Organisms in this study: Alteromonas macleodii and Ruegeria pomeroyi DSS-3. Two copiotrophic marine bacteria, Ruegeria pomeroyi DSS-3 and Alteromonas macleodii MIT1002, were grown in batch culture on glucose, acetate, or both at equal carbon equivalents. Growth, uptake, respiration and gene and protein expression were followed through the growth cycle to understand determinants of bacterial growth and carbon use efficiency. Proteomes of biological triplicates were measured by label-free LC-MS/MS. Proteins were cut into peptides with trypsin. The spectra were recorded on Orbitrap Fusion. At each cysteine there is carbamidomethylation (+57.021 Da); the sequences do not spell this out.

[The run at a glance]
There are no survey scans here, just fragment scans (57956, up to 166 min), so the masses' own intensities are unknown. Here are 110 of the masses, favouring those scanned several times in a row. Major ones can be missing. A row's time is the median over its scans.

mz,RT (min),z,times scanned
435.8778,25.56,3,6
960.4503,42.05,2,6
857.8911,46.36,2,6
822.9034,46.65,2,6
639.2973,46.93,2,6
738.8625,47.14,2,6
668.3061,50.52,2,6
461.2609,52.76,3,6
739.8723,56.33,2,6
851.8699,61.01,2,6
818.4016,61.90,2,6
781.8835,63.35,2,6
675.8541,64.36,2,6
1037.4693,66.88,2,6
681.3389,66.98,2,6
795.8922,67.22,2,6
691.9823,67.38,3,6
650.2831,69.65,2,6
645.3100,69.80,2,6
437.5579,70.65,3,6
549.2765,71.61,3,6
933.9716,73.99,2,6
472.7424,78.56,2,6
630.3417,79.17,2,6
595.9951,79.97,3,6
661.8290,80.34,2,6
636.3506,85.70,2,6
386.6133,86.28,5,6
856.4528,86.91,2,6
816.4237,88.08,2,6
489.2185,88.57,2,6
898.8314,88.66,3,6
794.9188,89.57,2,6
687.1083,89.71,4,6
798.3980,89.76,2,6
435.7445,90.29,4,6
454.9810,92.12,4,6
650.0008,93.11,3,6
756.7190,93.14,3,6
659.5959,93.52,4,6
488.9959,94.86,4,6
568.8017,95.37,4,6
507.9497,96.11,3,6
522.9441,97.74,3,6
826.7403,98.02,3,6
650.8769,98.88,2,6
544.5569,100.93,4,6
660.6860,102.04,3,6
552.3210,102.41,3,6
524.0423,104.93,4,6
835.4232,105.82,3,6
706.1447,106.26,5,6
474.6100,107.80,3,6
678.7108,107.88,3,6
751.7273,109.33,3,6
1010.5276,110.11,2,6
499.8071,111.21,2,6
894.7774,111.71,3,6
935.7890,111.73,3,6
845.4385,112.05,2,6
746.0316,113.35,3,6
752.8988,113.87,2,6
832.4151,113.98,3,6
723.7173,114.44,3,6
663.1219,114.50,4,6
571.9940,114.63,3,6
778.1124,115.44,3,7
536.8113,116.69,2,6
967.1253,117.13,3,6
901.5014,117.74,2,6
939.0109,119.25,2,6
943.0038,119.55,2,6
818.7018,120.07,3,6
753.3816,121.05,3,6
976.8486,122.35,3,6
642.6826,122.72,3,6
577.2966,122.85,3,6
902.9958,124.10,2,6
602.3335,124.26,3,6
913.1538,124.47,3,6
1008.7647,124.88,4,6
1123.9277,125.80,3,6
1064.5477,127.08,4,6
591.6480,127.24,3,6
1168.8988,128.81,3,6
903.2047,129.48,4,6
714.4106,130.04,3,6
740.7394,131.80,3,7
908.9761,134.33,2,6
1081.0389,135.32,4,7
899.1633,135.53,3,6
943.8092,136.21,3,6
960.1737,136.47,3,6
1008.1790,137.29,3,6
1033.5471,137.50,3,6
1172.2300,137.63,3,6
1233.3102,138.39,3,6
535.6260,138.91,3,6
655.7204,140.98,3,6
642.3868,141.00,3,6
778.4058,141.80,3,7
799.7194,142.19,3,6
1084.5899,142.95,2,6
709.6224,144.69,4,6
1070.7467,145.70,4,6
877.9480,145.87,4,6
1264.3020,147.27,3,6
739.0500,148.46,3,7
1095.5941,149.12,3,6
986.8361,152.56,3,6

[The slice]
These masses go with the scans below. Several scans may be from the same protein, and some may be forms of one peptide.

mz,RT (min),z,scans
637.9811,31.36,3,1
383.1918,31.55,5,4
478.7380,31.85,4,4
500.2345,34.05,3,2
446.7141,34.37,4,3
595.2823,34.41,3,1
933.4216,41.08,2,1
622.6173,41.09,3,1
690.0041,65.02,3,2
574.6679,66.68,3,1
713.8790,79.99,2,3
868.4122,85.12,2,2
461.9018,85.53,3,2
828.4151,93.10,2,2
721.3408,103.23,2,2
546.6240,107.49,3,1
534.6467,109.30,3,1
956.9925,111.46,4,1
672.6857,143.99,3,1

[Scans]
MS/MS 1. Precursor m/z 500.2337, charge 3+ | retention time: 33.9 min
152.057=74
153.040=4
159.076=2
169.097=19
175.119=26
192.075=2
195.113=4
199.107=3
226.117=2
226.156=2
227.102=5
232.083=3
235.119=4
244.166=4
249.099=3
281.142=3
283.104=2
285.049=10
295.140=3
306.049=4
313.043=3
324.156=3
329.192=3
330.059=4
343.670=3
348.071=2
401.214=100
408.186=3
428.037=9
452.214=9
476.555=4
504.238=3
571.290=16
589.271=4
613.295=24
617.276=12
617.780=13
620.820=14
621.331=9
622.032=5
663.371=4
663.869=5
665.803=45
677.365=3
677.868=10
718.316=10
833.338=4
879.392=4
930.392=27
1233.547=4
Peaks accounted for:
m/z 175.12: y1
m/z 401.21: y3
m/z 613.30: y5
m/z 879.39: y7
m/z 1233.55: y10
m/z 617.28: y10^2+
m/z 665.80: y11^2+
m/z 476.56: y12^3+
m/z 169.10: b2
m/z 589.27: b11-H2O^2+
m/z 195.11: int(PP)
m/z 199.11: int(PE-CO)
m/z 227.10: int(PE)
m/z 324.16: int(PPE)
m/z 452.21: int(PPEQ)
m/z 718.32: int(PPEQHE)
m/z 617.78: y10^2+ 13C
Possible peptides:
1) APPPEQHEPDPER, probability 99%

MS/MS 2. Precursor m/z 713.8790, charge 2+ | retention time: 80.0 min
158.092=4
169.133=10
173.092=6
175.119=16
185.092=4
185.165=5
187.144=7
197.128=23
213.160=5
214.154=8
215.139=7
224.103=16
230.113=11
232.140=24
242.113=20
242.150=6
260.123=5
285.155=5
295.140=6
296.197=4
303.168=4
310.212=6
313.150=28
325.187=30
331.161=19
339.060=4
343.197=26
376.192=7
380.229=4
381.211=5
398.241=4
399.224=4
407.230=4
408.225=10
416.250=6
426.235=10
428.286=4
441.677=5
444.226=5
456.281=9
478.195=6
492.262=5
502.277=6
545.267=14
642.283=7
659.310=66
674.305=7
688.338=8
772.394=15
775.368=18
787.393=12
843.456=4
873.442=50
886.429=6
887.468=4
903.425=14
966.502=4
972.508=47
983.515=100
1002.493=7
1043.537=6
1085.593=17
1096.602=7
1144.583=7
Peaks accounted for:
m/z 175.12: y1
m/z 232.14: y2
m/z 545.27: y5
m/z 674.31: y6
m/z 787.39: y7
m/z 983.52: y9
m/z 492.26: y9^2+
m/z 1096.60: y10
m/z 260.12: b3
m/z 331.16: b4
m/z 158.09: y1-NH3
m/z 242.11: b3-H2O
m/z 313.15: b4-H2O
m/z 426.24: b5-H2O
m/z 303.17: a4
m/z 310.21: int(LPV)
Possible peptides:
1) GTTALPVLETPDGR, probability 99%
Likely co-fragmented peptide: LTQIVTLPGESNR/2 at m/z 714.39, with b2 215.14, b3 343.20, y3 376.19, b4 456.28, y6 659.31, y7 772.39, y8 873.44, y9 972.51, y10 1085.59

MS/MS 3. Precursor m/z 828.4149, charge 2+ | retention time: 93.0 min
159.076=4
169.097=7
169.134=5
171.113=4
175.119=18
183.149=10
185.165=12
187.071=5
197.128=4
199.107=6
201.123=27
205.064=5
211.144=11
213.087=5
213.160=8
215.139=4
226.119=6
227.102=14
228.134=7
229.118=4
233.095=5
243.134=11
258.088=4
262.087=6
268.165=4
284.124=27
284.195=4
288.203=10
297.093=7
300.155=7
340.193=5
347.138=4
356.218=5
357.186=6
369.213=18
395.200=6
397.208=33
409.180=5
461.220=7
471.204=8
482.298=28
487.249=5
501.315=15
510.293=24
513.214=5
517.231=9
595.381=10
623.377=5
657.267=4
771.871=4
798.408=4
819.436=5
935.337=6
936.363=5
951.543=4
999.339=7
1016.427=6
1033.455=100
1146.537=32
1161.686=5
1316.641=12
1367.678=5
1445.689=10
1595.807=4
Peaks accounted for:
m/z 175.12: y1
m/z 501.32: y4
m/z 1033.46: y8
m/z 517.23: y8^2+
m/z 1146.54: y9
m/z 1316.64: y11
m/z 1445.69: y12
m/z 771.87: y13^2+
m/z 211.14: b2
m/z 397.21: b4
m/z 510.29: b5
m/z 623.38: b6
m/z 1367.68: b12
m/z 1016.43: y8-NH3
m/z 183.15: a2
m/z 369.21: a4
m/z 482.30: a5
m/z 595.38: a6
m/z 159.08: int(EG-CO)
m/z 171.11: int(GI)
m/z 185.17: int(VI-CO)
m/z 187.07: int(EG)
m/z 199.11: int(PE-CO)
m/z 213.16: int(VI)
m/z 227.10: int(PE)
m/z 228.13: int(IN)
m/z 258.09: int(PC)
m/z 284.12: int(PEG)
m/z 284.20: int(GIL)
m/z 300.16: int(EGI)
Possible peptides:
1) LPEGILPCCDVINR, probability 99%

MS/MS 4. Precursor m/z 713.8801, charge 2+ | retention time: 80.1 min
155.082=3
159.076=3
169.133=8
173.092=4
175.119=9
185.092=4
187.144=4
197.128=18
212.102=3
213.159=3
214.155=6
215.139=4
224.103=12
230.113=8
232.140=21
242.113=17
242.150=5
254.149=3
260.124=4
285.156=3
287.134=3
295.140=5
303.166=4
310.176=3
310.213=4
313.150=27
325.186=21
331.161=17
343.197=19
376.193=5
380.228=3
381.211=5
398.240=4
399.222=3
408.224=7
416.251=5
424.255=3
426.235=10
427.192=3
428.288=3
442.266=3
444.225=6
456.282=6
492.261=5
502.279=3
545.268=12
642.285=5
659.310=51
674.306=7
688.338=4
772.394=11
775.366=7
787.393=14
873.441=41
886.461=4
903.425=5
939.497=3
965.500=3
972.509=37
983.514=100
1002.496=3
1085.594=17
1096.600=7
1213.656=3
Same precursor as scan 2 and at about the same time. The peaks in common include that scan's y1, y2, y5, y6, y7, y9, y9^2+ and y10.
Peaks accounted for:
m/z 175.12: y1
m/z 232.14: y2
m/z 444.23: y4
m/z 545.27: y5
m/z 674.31: y6
m/z 787.39: y7
m/z 886.46: y8
m/z 983.51: y9
m/z 492.26: y9^2+
m/z 1096.60: y10
m/z 159.08: b2
m/z 260.12: b3
m/z 331.16: b4
m/z 427.19: y4-NH3
m/z 965.50: y9-H2O
m/z 242.11: b3-H2O
m/z 313.15: b4-H2O
m/z 426.24: b5-H2O
m/z 303.17: a4
m/z 155.08: int(TA-H2O)
m/z 169.13: int(PV-CO)
m/z 173.09: int(TA)
m/z 197.13: int(PV)
m/z 213.16: int(VL)
m/z 310.21: int(LPV)
Possible peptides:
1) GTTALPVLETPDGR, probability 99%
Likely co-fragmented peptide: LTQIVTLPGESNR/2 at m/z 714.39, with b2 215.14, b3 343.20, y3 376.19, b4 456.28, y6 659.31, y7 772.39, y8 873.44, y9 972.51, y10 1085.59, y11 1213.66

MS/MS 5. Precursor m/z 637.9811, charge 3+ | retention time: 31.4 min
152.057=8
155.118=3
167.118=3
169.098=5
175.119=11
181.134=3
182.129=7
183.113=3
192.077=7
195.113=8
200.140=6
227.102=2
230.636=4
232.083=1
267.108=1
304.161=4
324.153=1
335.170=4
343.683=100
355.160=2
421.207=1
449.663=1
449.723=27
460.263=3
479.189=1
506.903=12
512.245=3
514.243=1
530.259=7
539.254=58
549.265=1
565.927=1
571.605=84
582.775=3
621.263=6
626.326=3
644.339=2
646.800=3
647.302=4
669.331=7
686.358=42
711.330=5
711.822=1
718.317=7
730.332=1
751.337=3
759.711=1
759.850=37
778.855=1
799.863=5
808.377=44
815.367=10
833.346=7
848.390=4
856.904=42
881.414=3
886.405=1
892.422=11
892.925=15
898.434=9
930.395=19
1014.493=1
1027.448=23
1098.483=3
Peaks accounted for:
m/z 175.12: y1
m/z 304.16: y2
m/z 460.26: y3
m/z 230.64: y3^2+
m/z 686.36: y5
m/z 343.68: y5^2+
m/z 898.43: y7
m/z 449.72: y7^2+
m/z 514.24: y8^2+
m/z 582.78: y9^2+
m/z 646.80: y10^2+
m/z 711.33: y11^2+
m/z 759.85: y12^2+
m/z 808.38: y13^2+
m/z 539.25: y13^3+
m/z 856.90: y14^2+
m/z 571.61: y14^3+
m/z 892.42: y15^2+
m/z 200.14: b2
m/z 1014.49: b9
m/z 669.33: y5-NH3
m/z 335.17: y5-NH3^2+
m/z 881.41: y7-NH3
m/z 751.34: y12-NH3^2+
m/z 799.86: y13-NH3^2+
m/z 848.39: y14-NH3^2+
m/z 182.13: b2-H2O
m/z 183.11: b2-NH3
m/z 167.12: int(PP-CO)
m/z 169.10: int(AP)
m/z 195.11: int(PP)
m/z 227.10: int(PE)
m/z 267.11: int(HE)
m/z 324.15: int(PPE)
m/z 355.16: int(PEQ)
m/z 421.21: int(PPPE)
m/z 479.19: int(HEPD)
m/z 512.25: int(PERE)
m/z 549.27: int(PPPEQ)
m/z 621.26: int(PEQHE)
m/z 718.32: int(PPEQHE)
m/z 647.30: y10^2+ 13C
m/z 892.93: y15^2+ 13C
Possible peptides:
1) KAPPPEQHEPDPERER, probability 99%

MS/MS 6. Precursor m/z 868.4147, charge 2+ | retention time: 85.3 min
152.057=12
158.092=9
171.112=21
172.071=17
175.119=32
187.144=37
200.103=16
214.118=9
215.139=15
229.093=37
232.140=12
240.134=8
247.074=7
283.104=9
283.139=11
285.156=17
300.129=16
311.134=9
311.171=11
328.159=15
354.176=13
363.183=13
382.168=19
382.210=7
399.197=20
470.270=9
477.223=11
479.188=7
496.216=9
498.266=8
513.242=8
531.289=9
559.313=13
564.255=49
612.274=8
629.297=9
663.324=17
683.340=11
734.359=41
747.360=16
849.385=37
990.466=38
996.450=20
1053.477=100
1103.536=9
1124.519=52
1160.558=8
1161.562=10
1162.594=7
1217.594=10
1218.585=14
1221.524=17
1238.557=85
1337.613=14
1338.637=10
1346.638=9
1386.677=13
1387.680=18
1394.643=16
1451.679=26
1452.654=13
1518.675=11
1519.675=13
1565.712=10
Peaks accounted for:
m/z 175.12: y1
m/z 232.14: y2
m/z 363.18: y3
m/z 477.22: y4
m/z 564.26: y5
m/z 663.32: y6
m/z 734.36: y7
m/z 849.39: y8
m/z 996.45: y9
m/z 1053.48: y10
m/z 1124.52: y11
m/z 1238.56: y12
m/z 1337.61: y13
m/z 1394.64: y14
m/z 1451.68: y15
m/z 1565.71: y16
m/z 171.11: b2
m/z 285.16: b3
m/z 399.20: b5
m/z 498.27: b6
m/z 683.34: b8
m/z 158.09: y1-NH3
m/z 1221.52: y12-NH3
m/z 382.17: b5-NH3
m/z 470.27: a6
m/z 172.07: int(NG)
m/z 214.12: int(VN)
m/z 229.09: int(NGG)
m/z 328.16: int(VNGG)
Possible peptides:
1) AVNGGVNAGFDAVSNMGR, probability 99%
Likely co-fragmented peptide: TLGDEGGIGWTDEQVR/2 at m/z 866.91, with b2 215.14, y4 531.29, y6 747.36, y8 990.47, y11 1217.59, y12 1346.64, y14 1518.68

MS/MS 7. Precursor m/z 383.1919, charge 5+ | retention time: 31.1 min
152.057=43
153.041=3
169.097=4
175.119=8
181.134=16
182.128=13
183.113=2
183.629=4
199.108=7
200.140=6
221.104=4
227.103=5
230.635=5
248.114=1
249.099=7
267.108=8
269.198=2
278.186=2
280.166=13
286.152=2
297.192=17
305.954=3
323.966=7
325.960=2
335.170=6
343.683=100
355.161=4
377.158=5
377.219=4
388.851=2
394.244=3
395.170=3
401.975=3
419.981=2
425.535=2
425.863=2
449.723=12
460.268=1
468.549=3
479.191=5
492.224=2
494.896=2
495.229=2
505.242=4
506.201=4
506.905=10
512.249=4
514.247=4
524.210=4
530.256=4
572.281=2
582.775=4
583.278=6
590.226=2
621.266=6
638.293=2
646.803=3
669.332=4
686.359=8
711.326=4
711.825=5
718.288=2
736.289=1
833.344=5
Same neutral mass as scan 5, in a different charge state and at about the same time. The peaks in common include that scan's y3^2+, y5, y5^2+, y7^2+, y8^2+, y9^2+, y10^2+ and y11^2+.
Peaks accounted for:
m/z 175.12: y1
m/z 460.27: y3
m/z 230.64: y3^2+
m/z 686.36: y5
m/z 343.68: y5^2+
m/z 449.72: y7^2+
m/z 514.25: y8^2+
m/z 582.78: y9^2+
m/z 388.85: y9^3+
m/z 646.80: y10^2+
m/z 711.33: y11^2+
m/z 506.91: y12^3+
m/z 200.14: b2
m/z 297.19: b3
m/z 394.24: b4
m/z 286.15: y2-H2O
m/z 572.28: y4-NH3
m/z 669.33: y5-NH3
m/z 335.17: y5-NH3^2+
m/z 505.24: y8-H2O^2+
m/z 638.29: y10-NH3^2+
m/z 182.13: b2-H2O
m/z 183.11: b2-NH3
m/z 280.17: b3-NH3
m/z 377.22: b4-NH3
m/z 269.20: a3
m/z 169.10: int(AP)
m/z 199.11: int(PE-CO)
m/z 227.10: int(PE)
m/z 249.10: int(HE-H2O)
m/z 267.11: int(HE)
m/z 355.16: int(PEQ)
m/z 377.16: int(EQH-H2O)
m/z 395.17: int(EQH)
m/z 479.19: int(HEPD)
m/z 492.22: int(PEQH)
m/z 512.25: int(PERE)
m/z 524.21: int(EQHE)
m/z 621.27: int(PEQHE)
m/z 583.28: y9^2+ 13C
m/z 711.83: y11^2+ 13C
Possible peptides:
1) KAPPPEQHEPDPERER, probability 99%

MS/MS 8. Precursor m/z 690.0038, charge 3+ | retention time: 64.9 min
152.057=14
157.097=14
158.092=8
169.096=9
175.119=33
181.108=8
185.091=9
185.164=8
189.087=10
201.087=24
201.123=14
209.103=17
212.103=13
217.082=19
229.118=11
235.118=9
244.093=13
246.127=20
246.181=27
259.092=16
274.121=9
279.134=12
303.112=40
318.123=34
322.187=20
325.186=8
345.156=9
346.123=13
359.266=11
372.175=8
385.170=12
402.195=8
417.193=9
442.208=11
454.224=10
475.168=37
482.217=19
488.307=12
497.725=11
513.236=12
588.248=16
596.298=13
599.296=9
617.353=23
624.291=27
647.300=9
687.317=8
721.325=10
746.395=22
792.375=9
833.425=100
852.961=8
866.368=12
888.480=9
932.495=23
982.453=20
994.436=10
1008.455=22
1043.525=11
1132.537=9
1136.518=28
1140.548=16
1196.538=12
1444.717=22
Peaks accounted for:
m/z 246.18: y2
m/z 359.27: y3
m/z 488.31: y4
m/z 617.35: y5
m/z 746.40: y6
m/z 833.43: y7
m/z 932.50: y8
m/z 1444.72: y13
m/z 303.11: b3
m/z 624.29: b6
m/z 792.38: b8
m/z 1008.46: b10
m/z 1136.52: b11
m/z 1043.53: y9-NH3
m/z 596.30: a6
m/z 322.19: int(IAH)
m/z 346.12: int(SEE)
m/z 372.18: int(EEI)
m/z 385.17: int(PATD)
m/z 475.17: int(SEEE)
m/z 482.22: int(CIAH)
Possible peptides:
1) AACIAHPATDQVSEEEIVK, probability 99%

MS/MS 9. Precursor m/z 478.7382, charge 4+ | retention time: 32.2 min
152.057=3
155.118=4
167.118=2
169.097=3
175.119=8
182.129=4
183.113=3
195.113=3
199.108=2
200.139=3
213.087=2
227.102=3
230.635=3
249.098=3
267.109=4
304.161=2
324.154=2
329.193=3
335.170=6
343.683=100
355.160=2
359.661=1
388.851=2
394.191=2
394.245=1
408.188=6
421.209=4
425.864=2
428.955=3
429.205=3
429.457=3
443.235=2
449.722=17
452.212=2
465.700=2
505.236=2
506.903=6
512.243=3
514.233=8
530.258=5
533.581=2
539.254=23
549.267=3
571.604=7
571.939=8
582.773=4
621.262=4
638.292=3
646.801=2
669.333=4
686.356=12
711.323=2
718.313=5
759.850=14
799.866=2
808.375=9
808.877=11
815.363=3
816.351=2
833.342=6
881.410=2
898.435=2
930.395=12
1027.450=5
Same neutral mass as scan 7, at another charge. The peaks in common include scan 7's y5, y5^2+, y7^2+, y9^2+, y9^3+, y10^2+, y11^2+ and y12^3+.
Peaks accounted for:
m/z 175.12: y1
m/z 304.16: y2
m/z 230.64: y3^2+
m/z 686.36: y5
m/z 343.68: y5^2+
m/z 898.44: y7
m/z 449.72: y7^2+
m/z 582.77: y9^2+
m/z 388.85: y9^3+
m/z 646.80: y10^2+
m/z 711.32: y11^2+
m/z 759.85: y12^2+
m/z 506.90: y12^3+
m/z 808.38: y13^2+
m/z 539.25: y13^3+
m/z 571.60: y14^3+
m/z 428.96: y14^4+
m/z 200.14: b2
m/z 394.25: b4
m/z 443.24: b8^2+
m/z 669.33: y5-NH3
m/z 335.17: y5-NH3^2+
m/z 881.41: y7-NH3
m/z 505.24: y8-H2O^2+
m/z 638.29: y10-NH3^2+
m/z 799.87: y13-NH3^2+
m/z 182.13: b2-H2O
m/z 183.11: b2-NH3
m/z 167.12: int(PP-CO)
m/z 169.10: int(AP)
m/z 195.11: int(PP)
m/z 199.11: int(PE-CO)
m/z 213.09: int(PD)
m/z 227.10: int(PE)
m/z 249.10: int(HE-H2O)
m/z 267.11: int(HE)
m/z 324.15: int(PPE)
m/z 355.16: int(PEQ)
m/z 421.21: int(PPPE)
m/z 452.21: int(PPEQ)
m/z 512.24: int(PERE)
m/z 549.27: int(PPPEQ)
m/z 621.26: int(PEQHE)
m/z 718.31: int(PPEQHE)
m/z 429.21: y14^4+ 13C
m/z 429.46: y14^4+ 13C2
m/z 571.94: y14^3+ 13C
m/z 808.88: y13^2+ 13C
Possible peptides:
1) KAPPPEQHEPDPERER, probability 99%

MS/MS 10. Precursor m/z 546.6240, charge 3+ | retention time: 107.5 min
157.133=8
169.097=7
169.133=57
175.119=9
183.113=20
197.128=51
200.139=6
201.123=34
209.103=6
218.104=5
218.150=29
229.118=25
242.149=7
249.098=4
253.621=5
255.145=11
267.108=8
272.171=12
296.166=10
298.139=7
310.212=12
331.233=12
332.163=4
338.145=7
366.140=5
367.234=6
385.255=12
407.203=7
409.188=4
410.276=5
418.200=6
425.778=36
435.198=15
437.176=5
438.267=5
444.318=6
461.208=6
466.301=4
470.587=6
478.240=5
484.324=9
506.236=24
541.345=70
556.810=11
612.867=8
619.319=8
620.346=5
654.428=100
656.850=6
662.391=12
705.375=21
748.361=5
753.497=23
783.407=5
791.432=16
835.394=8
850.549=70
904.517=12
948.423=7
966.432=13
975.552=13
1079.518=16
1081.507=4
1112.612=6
Peaks accounted for:
m/z 218.15: y2
m/z 331.23: y3
m/z 444.32: y4
m/z 662.39: y6
m/z 791.43: y7
m/z 904.52: y8
m/z 975.55: y9
m/z 1112.61: y10
m/z 556.81: y10^2+
m/z 656.85: y12^2+
m/z 705.38: y13^2+
m/z 470.59: y13^3+
m/z 229.12: b2
m/z 200.14: y2-H2O
m/z 201.12: a2
m/z 298.14: int(PAE)
m/z 332.16: int(SML)
m/z 338.15: int(AEH)
m/z 435.20: int(PAEH)
m/z 461.21: int(IESM)
m/z 506.24: int(PAEHA)
m/z 619.32: int(PAEHAI)
Possible peptides:
1) IDPAEHAIESMLIAK, probability 99%
Likely co-fragmented peptide: AGLPVLGVLPR/2 at m/z 546.35, with y1 175.12, b3 242.15, y2 272.17, y3 385.26, b5 438.27, y4 484.32, y5 541.35, y6 654.43, y7 753.50, y8 850.55

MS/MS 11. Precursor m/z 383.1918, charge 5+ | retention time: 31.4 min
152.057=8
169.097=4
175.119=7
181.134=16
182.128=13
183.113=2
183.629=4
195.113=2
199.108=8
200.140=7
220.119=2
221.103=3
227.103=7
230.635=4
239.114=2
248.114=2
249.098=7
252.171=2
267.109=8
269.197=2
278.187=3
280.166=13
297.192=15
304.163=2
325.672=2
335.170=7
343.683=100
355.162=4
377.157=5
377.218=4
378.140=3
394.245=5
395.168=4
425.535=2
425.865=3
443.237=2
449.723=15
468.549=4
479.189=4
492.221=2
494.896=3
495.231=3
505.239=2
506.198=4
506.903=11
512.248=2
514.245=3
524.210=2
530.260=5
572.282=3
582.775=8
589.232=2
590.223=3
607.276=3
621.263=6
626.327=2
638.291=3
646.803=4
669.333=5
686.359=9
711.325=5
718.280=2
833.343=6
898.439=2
The same precursor as scan 7 and at about the same time. The peaks in common include that scan's y5, y5^2+, y7^2+, y8^2+, y9^2+, y10^2+, y11^2+ and y12^3+.
Peaks accounted for:
m/z 175.12: y1
m/z 304.16: y2
m/z 230.64: y3^2+
m/z 686.36: y5
m/z 343.68: y5^2+
m/z 898.44: y7
m/z 449.72: y7^2+
m/z 514.25: y8^2+
m/z 582.78: y9^2+
m/z 646.80: y10^2+
m/z 711.33: y11^2+
m/z 506.90: y12^3+
m/z 200.14: b2
m/z 297.19: b3
m/z 394.25: b4
m/z 443.24: b8^2+
m/z 572.28: y4-NH3
m/z 669.33: y5-NH3
m/z 335.17: y5-NH3^2+
m/z 505.24: y8-H2O^2+
m/z 638.29: y10-NH3^2+
m/z 182.13: b2-H2O
m/z 183.11: b2-NH3
m/z 280.17: b3-NH3
m/z 377.22: b4-NH3
m/z 269.20: a3
m/z 169.10: int(AP)
m/z 195.11: int(PP)
m/z 199.11: int(PE-CO)
m/z 227.10: int(PE)
m/z 239.11: int(HE-CO)
m/z 249.10: int(HE-H2O)
m/z 267.11: int(HE)
m/z 355.16: int(PEQ)
m/z 377.16: int(EQH-H2O)
m/z 395.17: int(EQH)
m/z 479.19: int(HEPD)
m/z 492.22: int(PEQH)
m/z 512.25: int(PERE)
m/z 524.21: int(EQHE)
m/z 621.26: int(PEQHE)
Possible peptides:
1) KAPPPEQHEPDPERER, probability 99%

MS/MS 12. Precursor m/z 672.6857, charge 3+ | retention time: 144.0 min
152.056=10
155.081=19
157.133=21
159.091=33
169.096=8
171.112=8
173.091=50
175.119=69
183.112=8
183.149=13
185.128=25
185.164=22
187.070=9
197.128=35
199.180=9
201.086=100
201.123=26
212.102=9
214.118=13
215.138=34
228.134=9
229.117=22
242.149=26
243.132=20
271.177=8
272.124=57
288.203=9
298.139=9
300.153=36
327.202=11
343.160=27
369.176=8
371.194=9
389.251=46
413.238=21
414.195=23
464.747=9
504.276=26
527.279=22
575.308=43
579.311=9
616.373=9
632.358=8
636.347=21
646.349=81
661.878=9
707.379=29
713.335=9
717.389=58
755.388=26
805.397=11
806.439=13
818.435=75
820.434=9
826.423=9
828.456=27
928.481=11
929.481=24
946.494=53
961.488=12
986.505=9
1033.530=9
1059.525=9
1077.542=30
Peaks accounted for:
m/z 175.12: y1
m/z 288.20: y2
m/z 389.25: y3
m/z 504.28: y4
m/z 575.31: y5
m/z 646.35: y6
m/z 717.39: y7
m/z 818.44: y8
m/z 946.49: y9
m/z 1077.54: y10
m/z 201.09: b2
m/z 272.12: b3
m/z 343.16: b4
m/z 414.20: b5
m/z 527.28: b6
m/z 755.39: b8
m/z 826.42: b9
m/z 271.18: y2-NH3
m/z 928.48: y9-H2O
m/z 464.75: y9-H2O^2+
m/z 1059.53: y10-H2O
m/z 173.09: a2
m/z 157.13: int(AL-CO)
m/z 185.13: int(AL)
m/z 187.07: int(DA)
m/z 197.13: int(TI-H2O)
m/z 201.12: int(ID-CO)
m/z 214.12: int(AAA)
m/z 215.14: int(TI)
m/z 229.12: int(ID)
m/z 300.15: int(IDA)
m/z 327.20: int(AAAL)
m/z 413.24: int(ALID)
Possible peptides:
1) AEAAALIDALMQTAAADTIR, probability 99%

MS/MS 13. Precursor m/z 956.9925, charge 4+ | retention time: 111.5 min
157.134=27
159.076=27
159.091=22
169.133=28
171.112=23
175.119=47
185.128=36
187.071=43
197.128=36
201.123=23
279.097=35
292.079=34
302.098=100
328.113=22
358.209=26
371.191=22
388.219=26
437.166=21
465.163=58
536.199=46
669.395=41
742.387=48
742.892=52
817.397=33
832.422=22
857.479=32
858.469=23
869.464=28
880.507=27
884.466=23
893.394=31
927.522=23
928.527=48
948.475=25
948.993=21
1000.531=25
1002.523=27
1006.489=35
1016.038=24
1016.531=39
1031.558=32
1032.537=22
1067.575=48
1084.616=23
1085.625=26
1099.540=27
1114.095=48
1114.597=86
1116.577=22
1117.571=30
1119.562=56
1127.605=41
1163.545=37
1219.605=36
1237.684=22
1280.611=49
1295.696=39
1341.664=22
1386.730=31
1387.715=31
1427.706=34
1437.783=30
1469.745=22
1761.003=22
Peaks accounted for: none made
Possible peptides: no reliable match

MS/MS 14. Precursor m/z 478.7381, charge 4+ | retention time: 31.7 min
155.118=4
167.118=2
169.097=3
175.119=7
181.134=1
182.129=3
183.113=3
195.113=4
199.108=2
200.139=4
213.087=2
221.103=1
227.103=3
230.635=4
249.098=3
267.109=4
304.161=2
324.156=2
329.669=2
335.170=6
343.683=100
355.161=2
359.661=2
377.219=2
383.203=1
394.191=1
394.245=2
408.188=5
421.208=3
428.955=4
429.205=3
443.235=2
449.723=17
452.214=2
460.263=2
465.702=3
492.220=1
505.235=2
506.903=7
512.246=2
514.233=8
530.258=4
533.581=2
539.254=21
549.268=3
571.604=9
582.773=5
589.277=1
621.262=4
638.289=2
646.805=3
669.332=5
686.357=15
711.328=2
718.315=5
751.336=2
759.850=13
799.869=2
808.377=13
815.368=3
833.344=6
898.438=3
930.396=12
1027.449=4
The same neutral mass as scan 7, in a different charge state. The peaks in common include scan 7's y3^2+, y5, y5^2+, y7^2+, y9^2+, y10^2+, y11^2+ and y12^3+.
Peaks accounted for:
m/z 175.12: y1
m/z 304.16: y2
m/z 460.26: y3
m/z 230.64: y3^2+
m/z 686.36: y5
m/z 343.68: y5^2+
m/z 898.44: y7
m/z 449.72: y7^2+
m/z 582.77: y9^2+
m/z 646.81: y10^2+
m/z 711.33: y11^2+
m/z 759.85: y12^2+
m/z 506.90: y12^3+
m/z 808.38: y13^2+
m/z 539.25: y13^3+
m/z 571.60: y14^3+
m/z 428.96: y14^4+
m/z 200.14: b2
m/z 394.25: b4
m/z 443.24: b8^2+
m/z 669.33: y5-NH3
m/z 335.17: y5-NH3^2+
m/z 505.24: y8-H2O^2+
m/z 638.29: y10-NH3^2+
m/z 751.34: y12-NH3^2+
m/z 799.87: y13-NH3^2+
m/z 182.13: b2-H2O
m/z 183.11: b2-NH3
m/z 377.22: b4-NH3
m/z 167.12: int(PP-CO)
m/z 169.10: int(AP)
m/z 195.11: int(PP)
m/z 199.11: int(PE-CO)
m/z 213.09: int(PD)
m/z 227.10: int(PE)
m/z 249.10: int(HE-H2O)
m/z 267.11: int(HE)
m/z 324.16: int(PPE)
m/z 355.16: int(PEQ)
m/z 383.20: int(PER)
m/z 421.21: int(PPPE)
m/z 452.21: int(PPEQ)
m/z 492.22: int(PEQH)
m/z 512.25: int(PERE)
m/z 549.27: int(PPPEQ)
m/z 589.28: int(PPEQH)
m/z 621.26: int(PEQHE)
m/z 718.32: int(PPEQHE)
m/z 429.21: y14^4+ 13C
Possible peptides:
1) KAPPPEQHEPDPERER, probability 99%

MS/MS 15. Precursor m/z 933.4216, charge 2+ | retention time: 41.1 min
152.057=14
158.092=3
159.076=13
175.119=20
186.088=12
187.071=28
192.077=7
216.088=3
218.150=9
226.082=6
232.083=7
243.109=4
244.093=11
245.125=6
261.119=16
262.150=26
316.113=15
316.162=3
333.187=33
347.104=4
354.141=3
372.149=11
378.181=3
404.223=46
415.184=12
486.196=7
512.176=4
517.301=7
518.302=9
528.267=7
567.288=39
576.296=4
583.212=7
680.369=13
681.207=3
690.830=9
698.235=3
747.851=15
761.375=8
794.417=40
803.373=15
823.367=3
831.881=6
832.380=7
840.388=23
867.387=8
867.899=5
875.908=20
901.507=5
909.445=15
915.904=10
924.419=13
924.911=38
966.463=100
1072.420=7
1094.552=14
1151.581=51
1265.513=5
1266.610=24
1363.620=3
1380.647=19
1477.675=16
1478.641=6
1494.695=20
Peaks accounted for:
m/z 175.12: y1
m/z 262.15: y2
m/z 333.19: y3
m/z 404.22: y4
m/z 567.29: y5
m/z 680.37: y6
m/z 794.42: y7
m/z 909.45: y8
m/z 966.46: y9
m/z 1094.55: y10
m/z 1151.58: y11
m/z 576.30: y11^2+
m/z 1266.61: y12
m/z 1380.65: y13
m/z 690.83: y13^2+
m/z 1494.70: y14
m/z 747.85: y14^2+
m/z 840.39: y16^2+
m/z 875.91: y17^2+
m/z 187.07: b2
m/z 244.09: b3
m/z 372.15: b4
m/z 486.20: b5
m/z 1072.42: b11
m/z 158.09: y1-NH3
m/z 245.13: y2-NH3
m/z 316.16: y3-NH3
m/z 1363.62: y13-NH3
m/z 1477.68: y14-NH3
m/z 803.37: y15-NH3^2+
m/z 831.88: y16-NH3^2+
m/z 867.39: y17-NH3^2+
m/z 226.08: b3-H2O
m/z 354.14: b4-H2O
m/z 583.21: b6-NH3
m/z 698.24: b7-NH3
m/z 159.08: a2
m/z 924.42: precursor-H2O^2+
m/z 924.91: precursor-NH3^2+
m/z 186.09: int(GQ)
m/z 243.11: int(QN)
m/z 832.38: y16-NH3^2+ 13C
Possible peptides:
1) DAGQNNDGKGDNLYAASR, probability 99%

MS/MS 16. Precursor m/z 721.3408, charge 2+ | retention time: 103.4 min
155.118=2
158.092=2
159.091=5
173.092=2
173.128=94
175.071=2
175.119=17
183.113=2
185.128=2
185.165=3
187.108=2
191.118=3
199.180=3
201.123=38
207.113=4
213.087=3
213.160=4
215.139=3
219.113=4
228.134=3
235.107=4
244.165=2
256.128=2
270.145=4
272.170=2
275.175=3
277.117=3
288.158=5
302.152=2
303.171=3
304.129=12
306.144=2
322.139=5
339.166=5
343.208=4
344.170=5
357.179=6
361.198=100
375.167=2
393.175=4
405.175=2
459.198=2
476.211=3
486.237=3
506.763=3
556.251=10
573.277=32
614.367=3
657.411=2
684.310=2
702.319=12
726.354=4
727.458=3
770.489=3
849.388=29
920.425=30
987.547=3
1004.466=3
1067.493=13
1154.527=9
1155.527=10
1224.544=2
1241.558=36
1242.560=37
Peaks accounted for:
m/z 175.12: y1
m/z 361.20: y2
m/z 573.28: y4
m/z 702.32: y5
m/z 849.39: y6
m/z 920.43: y7
m/z 1067.49: y8
m/z 1154.53: y9
m/z 1241.56: y10
m/z 201.12: b2
m/z 288.16: b3
m/z 158.09: y1-NH3
m/z 344.17: y2-NH3
m/z 459.20: y3-NH3
m/z 556.25: y4-NH3
m/z 684.31: y5-H2O
m/z 183.11: b2-H2O
m/z 270.15: b3-H2O
m/z 357.18: b4-H2O
m/z 173.13: a2
m/z 175.07: int(SS)
m/z 187.11: int(VS)
m/z 191.12: int(FA-CO)
m/z 207.11: int(SF-CO)
m/z 213.09: int(PD)
m/z 219.11: int(FA)
m/z 235.11: int(SF)
m/z 277.12: int(FE)
m/z 304.13: int(SSF-H2O)
m/z 306.14: int(SFA)
m/z 322.14: int(SSF)
m/z 393.18: int(SSFA)
m/z 159.09: W immonium
m/z 1155.53: y9 13C
m/z 1242.56: y10 13C
Possible peptides:
1) TVSSFAFEPDWR, probability 99%

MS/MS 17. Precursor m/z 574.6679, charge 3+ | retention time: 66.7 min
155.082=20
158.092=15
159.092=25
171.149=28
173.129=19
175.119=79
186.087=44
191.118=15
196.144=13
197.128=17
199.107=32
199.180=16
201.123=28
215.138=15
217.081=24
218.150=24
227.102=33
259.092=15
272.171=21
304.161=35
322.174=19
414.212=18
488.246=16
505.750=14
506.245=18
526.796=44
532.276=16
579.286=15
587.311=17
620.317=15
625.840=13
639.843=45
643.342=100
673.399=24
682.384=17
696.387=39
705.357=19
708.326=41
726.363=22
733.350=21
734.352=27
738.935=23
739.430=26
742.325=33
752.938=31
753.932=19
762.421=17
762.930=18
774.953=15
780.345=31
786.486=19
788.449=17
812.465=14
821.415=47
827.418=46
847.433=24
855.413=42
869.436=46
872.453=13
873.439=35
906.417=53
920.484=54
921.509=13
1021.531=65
Peaks accounted for:
m/z 218.15: y2
m/z 526.80: b9^2+
m/z 639.84: b11^2+
m/z 696.39: b12^2+
m/z 788.45: b14^2+
m/z 201.12: y2-NH3
m/z 171.15: a2
Possible peptides:
1) VVDITRPRDPELLAK, probability 90%

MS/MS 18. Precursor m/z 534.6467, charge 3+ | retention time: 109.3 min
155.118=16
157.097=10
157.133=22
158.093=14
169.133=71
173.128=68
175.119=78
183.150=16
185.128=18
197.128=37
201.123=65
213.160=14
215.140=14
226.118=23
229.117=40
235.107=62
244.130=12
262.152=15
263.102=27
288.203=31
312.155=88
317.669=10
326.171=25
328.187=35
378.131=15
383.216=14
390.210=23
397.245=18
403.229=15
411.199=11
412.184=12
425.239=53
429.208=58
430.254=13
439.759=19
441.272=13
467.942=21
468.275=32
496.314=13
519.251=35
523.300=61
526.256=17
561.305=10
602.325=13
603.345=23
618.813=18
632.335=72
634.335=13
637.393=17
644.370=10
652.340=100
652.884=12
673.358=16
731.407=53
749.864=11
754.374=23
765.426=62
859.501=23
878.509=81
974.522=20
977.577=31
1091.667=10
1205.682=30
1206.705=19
Peaks accounted for:
m/z 175.12: y1
m/z 523.30: y4
m/z 262.15: y4^2+
m/z 652.34: y5
m/z 765.43: y6
m/z 383.22: y6^2+
m/z 878.51: y7
m/z 439.76: y7^2+
m/z 977.58: y8
m/z 1205.68: y10
m/z 603.35: y10^2+
m/z 652.88: y11^2+
m/z 467.94: y12^3+
m/z 201.12: b2
m/z 397.25: b4
m/z 158.09: y1-NH3
m/z 634.34: y5-H2O
m/z 317.67: y5-H2O^2+
m/z 644.37: y11-NH3^2+
m/z 173.13: a2
m/z 312.16: int(PVD)
m/z 328.19: int(VDL)
m/z 425.24: int(PVDL)
m/z 441.27: int(DLVL)
m/z 637.39: int(PVDLVL)
m/z 468.28: y12^3+ 13C
Possible peptides:
1) LSPVDLVLIEGYKR, probability 99%
Likely co-fragmented peptide: KNDAPLDFDFDKVLEQSR/4 at m/z 535.02, with y3 390.21, b4 429.21, y4 519.25, y5 632.34, y6 731.41, b7 754.37, y7 859.50, y8 974.52

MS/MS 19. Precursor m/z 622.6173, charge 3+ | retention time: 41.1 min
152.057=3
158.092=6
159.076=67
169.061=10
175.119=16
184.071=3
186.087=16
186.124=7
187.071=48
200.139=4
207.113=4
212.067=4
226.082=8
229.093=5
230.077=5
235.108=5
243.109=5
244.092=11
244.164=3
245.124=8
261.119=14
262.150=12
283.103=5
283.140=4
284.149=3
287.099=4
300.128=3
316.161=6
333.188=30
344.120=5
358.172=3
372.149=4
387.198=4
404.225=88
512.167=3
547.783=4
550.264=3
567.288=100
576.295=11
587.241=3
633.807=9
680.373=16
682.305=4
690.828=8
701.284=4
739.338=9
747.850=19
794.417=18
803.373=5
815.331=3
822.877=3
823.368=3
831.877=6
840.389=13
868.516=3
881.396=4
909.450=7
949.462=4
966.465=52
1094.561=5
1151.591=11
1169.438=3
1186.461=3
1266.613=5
The same neutral mass as scan 15, at another charge and at about the same time. Shared peaks include that scan's y9, y10, y11, y11^2+, y12, y13^2+, y14^2+ and y16^2+.
Peaks accounted for:
m/z 175.12: y1
m/z 262.15: y2
m/z 333.19: y3
m/z 404.23: y4
m/z 567.29: y5
m/z 284.15: y5^2+
m/z 680.37: y6
m/z 794.42: y7
m/z 909.45: y8
m/z 966.47: y9
m/z 1094.56: y10
m/z 547.78: y10^2+
m/z 1151.59: y11
m/z 576.30: y11^2+
m/z 1266.61: y12
m/z 633.81: y12^2+
m/z 690.83: y13^2+
m/z 747.85: y14^2+
m/z 840.39: y16^2+
m/z 187.07: b2
m/z 244.09: b3
m/z 372.15: b4
m/z 1186.46: b12
m/z 158.09: y1-NH3
m/z 245.12: y2-NH3
m/z 316.16: y3-NH3
m/z 387.20: y4-NH3
m/z 550.26: y5-NH3
m/z 739.34: y14-NH3^2+
m/z 803.37: y15-NH3^2+
m/z 831.88: y16-NH3^2+
m/z 169.06: b2-H2O
m/z 226.08: b3-H2O
m/z 1169.44: b12-NH3
m/z 159.08: a2
m/z 186.09: int(GQ)
m/z 186.12: int(GK)
m/z 207.11: int(YA-CO)
m/z 229.09: int(NN)
m/z 230.08: int(ND)
m/z 235.11: int(YA)
m/z 243.11: int(QN)
m/z 287.10: int(NDG)
m/z 300.13: int(GQN)
m/z 344.12: int(NND)
m/z 358.17: int(DGKG)
Possible peptides:
1) DAGQNNDGKGDNLYAASR, probability 99%

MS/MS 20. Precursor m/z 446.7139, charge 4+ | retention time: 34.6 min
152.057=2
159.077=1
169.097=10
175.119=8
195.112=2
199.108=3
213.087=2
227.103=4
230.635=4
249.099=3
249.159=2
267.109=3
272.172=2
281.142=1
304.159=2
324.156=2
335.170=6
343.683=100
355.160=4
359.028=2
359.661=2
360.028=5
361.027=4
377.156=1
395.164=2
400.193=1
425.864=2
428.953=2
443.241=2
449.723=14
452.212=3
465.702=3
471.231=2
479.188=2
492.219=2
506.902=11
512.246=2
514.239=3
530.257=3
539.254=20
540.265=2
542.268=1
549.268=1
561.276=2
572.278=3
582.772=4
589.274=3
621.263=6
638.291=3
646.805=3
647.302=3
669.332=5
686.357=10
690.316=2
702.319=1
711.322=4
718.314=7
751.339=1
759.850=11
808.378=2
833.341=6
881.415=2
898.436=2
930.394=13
Relative to scan 5, this peptide measures about 128.09 Da lighter. The peaks in common include scan 5's y7^2+, y8^2+, y9^2+, y10^2+, y11^2+, y12^2+, y13^2+ and y13^3+.
Peaks accounted for:
m/z 175.12: y1
m/z 304.16: y2
m/z 230.64: y3^2+
m/z 686.36: y5
m/z 343.68: y5^2+
m/z 898.44: y7
m/z 449.72: y7^2+
m/z 514.24: y8^2+
m/z 582.77: y9^2+
m/z 646.81: y10^2+
m/z 711.32: y11^2+
m/z 759.85: y12^2+
m/z 506.90: y12^3+
m/z 808.38: y13^2+
m/z 539.25: y13^3+
m/z 428.95: y14^4+
m/z 169.10: b2
m/z 572.28: y4-NH3
m/z 669.33: y5-NH3
m/z 335.17: y5-NH3^2+
m/z 881.42: y7-NH3
m/z 638.29: y10-NH3^2+
m/z 702.32: y11-H2O^2+
m/z 751.34: y12-NH3^2+
m/z 195.11: int(PP)
m/z 199.11: int(PE-CO)
m/z 213.09: int(PD)
m/z 227.10: int(PE)
m/z 249.10: int(HE-H2O)
m/z 267.11: int(HE)
m/z 324.16: int(PPE)
m/z 355.16: int(PEQ)
m/z 452.21: int(PPEQ)
m/z 479.19: int(HEPD)
m/z 492.22: int(PEQH)
m/z 512.25: int(PERE)
m/z 549.27: int(PPPEQ)
m/z 589.27: int(PPEQH)
m/z 621.26: int(PEQHE)
m/z 718.31: int(PPEQHE)
m/z 647.30: y10^2+ 13C
Possible peptides:
1) APPPEQHEPDPERER, probability 99%

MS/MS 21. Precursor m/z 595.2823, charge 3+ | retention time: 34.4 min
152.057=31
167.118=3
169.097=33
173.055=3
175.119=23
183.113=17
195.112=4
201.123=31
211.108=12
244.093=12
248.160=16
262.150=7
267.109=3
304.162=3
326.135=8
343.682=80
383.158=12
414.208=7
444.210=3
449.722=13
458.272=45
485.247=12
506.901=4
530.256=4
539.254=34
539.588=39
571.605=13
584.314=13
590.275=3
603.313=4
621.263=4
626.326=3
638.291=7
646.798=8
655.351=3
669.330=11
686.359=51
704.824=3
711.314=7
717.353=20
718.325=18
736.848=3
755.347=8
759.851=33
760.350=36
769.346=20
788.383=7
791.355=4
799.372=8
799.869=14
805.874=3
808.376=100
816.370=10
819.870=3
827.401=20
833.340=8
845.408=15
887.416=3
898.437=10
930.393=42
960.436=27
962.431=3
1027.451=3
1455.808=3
The same neutral mass as scan 20, in a different charge state and at about the same time. Shared peaks include that scan's y5^2+, y7, y7^2+, y10^2+, y12^2+, y12^3+, y13^2+ and y13^3+.
Peaks accounted for:
m/z 175.12: y1
m/z 304.16: y2
m/z 686.36: y5
m/z 343.68: y5^2+
m/z 898.44: y7
m/z 449.72: y7^2+
m/z 646.80: y10^2+
m/z 759.85: y12^2+
m/z 506.90: y12^3+
m/z 808.38: y13^2+
m/z 539.25: y13^3+
m/z 571.61: y14^3+
m/z 169.10: b2
m/z 669.33: y5-NH3
m/z 638.29: y10-NH3^2+
m/z 799.37: y13-H2O^2+
m/z 799.87: y13-NH3^2+
m/z 621.26: int(PEQHE)
m/z 539.59: y13^3+ 13C
m/z 760.35: y12^2+ 13C
Possible peptides:
1) APPPEQHEPDPERER, probability 99%

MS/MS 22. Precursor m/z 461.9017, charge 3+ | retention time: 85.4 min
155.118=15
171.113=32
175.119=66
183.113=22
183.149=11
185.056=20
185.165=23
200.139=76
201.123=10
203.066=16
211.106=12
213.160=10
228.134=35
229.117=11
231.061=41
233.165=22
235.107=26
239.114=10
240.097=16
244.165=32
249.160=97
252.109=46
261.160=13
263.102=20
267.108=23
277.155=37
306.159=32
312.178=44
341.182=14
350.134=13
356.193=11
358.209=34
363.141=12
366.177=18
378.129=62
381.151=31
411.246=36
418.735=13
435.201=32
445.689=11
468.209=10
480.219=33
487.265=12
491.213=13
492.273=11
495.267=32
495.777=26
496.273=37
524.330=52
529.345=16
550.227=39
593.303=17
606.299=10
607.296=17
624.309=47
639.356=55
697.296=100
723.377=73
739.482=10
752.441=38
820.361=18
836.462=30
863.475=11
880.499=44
Peaks accounted for:
m/z 244.17: y2
m/z 358.21: y3
m/z 495.27: y4
m/z 624.31: y5
m/z 723.38: y6
m/z 836.46: y7
m/z 418.74: y7^2+
m/z 492.27: y8^2+
m/z 607.30: y10^2+
m/z 171.11: b2
m/z 341.18: y3-NH3
m/z 606.30: y5-H2O
Possible peptides:
1) GLDDFLVEHNPK, probability 99%

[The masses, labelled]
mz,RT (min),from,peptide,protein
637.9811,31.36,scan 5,KAPPPEQHEPDPERER,Uncharacterized protein (Q5LQJ1)
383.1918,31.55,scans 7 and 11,KAPPPEQHEPDPERER,Uncharacterized protein (Q5LQJ1)
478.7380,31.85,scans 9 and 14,KAPPPEQHEPDPERER,Uncharacterized protein (Q5LQJ1)
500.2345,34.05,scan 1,APPPEQHEPDPER,Uncharacterized protein (Q5LQJ1)
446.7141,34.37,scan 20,APPPEQHEPDPERER,Uncharacterized protein (Q5LQJ1)
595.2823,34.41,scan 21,APPPEQHEPDPERER,Uncharacterized protein (Q5LQJ1)
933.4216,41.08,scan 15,DAGQNNDGKGDNLYAASR,Quinoprotein ethanol dehydrogenase (Q5LTA6)
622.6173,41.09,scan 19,DAGQNNDGKGDNLYAASR,Quinoprotein ethanol dehydrogenase (Q5LTA6)
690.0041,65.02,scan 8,AACIAHPATDQVSEEEIVK,Glutathione S-transferase family protein (Q5LRR6)
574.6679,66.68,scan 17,VVDITRPRDPELLAK,Glutathione S-transferase family protein (Q5LRR6)
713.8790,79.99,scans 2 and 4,GTTALPVLETPDGR,Glutathione S-transferase family protein (Q5LRR6)
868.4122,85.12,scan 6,AVNGGVNAGFDAVSNMGR,Uncharacterized protein (Q5LQJ1)
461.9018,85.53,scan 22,GLDDFLVEHNPK,Glutathione S-transferase family protein (Q5LRR6)
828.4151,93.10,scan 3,LPEGILPCCDVINR,Quinoprotein ethanol dehydrogenase (Q5LTA6)
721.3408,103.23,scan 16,TVSSFAFEPDWR,Glutathione S-transferase family protein (Q5LRR6)
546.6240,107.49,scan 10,IDPAEHAIESMLIAK,Glutathione S-transferase family protein (Q5LRR6)
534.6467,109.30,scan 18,LSPVDLVLIEGYKR,mobB
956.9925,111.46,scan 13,unassigned,-
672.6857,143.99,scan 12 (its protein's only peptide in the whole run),AEAAALIDALMQTAAADTIR,phnG (rests on one peptide)

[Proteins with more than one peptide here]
- Scans 1, 5, 6, 7, 9, 11, 14, 20 and 21: 4 peptides of Uncharacterized protein (SPO2499, Q5LQJ1). These scans cover residues 18-35 and 39-54 of its 71 residues.
- Scans 2, 4, 8, 10, 16, 17 and 22: 6 peptides of Glutathione S-transferase family protein (SPO2059, Q5LRR6). These scans cover residues 49-63, 66-79, 103-117, 150-161, 208-226 and 245-256 of its 280 residues.
- Scans 3, 15 and 19: 2 peptides of Quinoprotein ethanol dehydrogenase (SPO1508, Q5LTA6). These scans cover residues 136-149 and 298-315 of its 606 residues.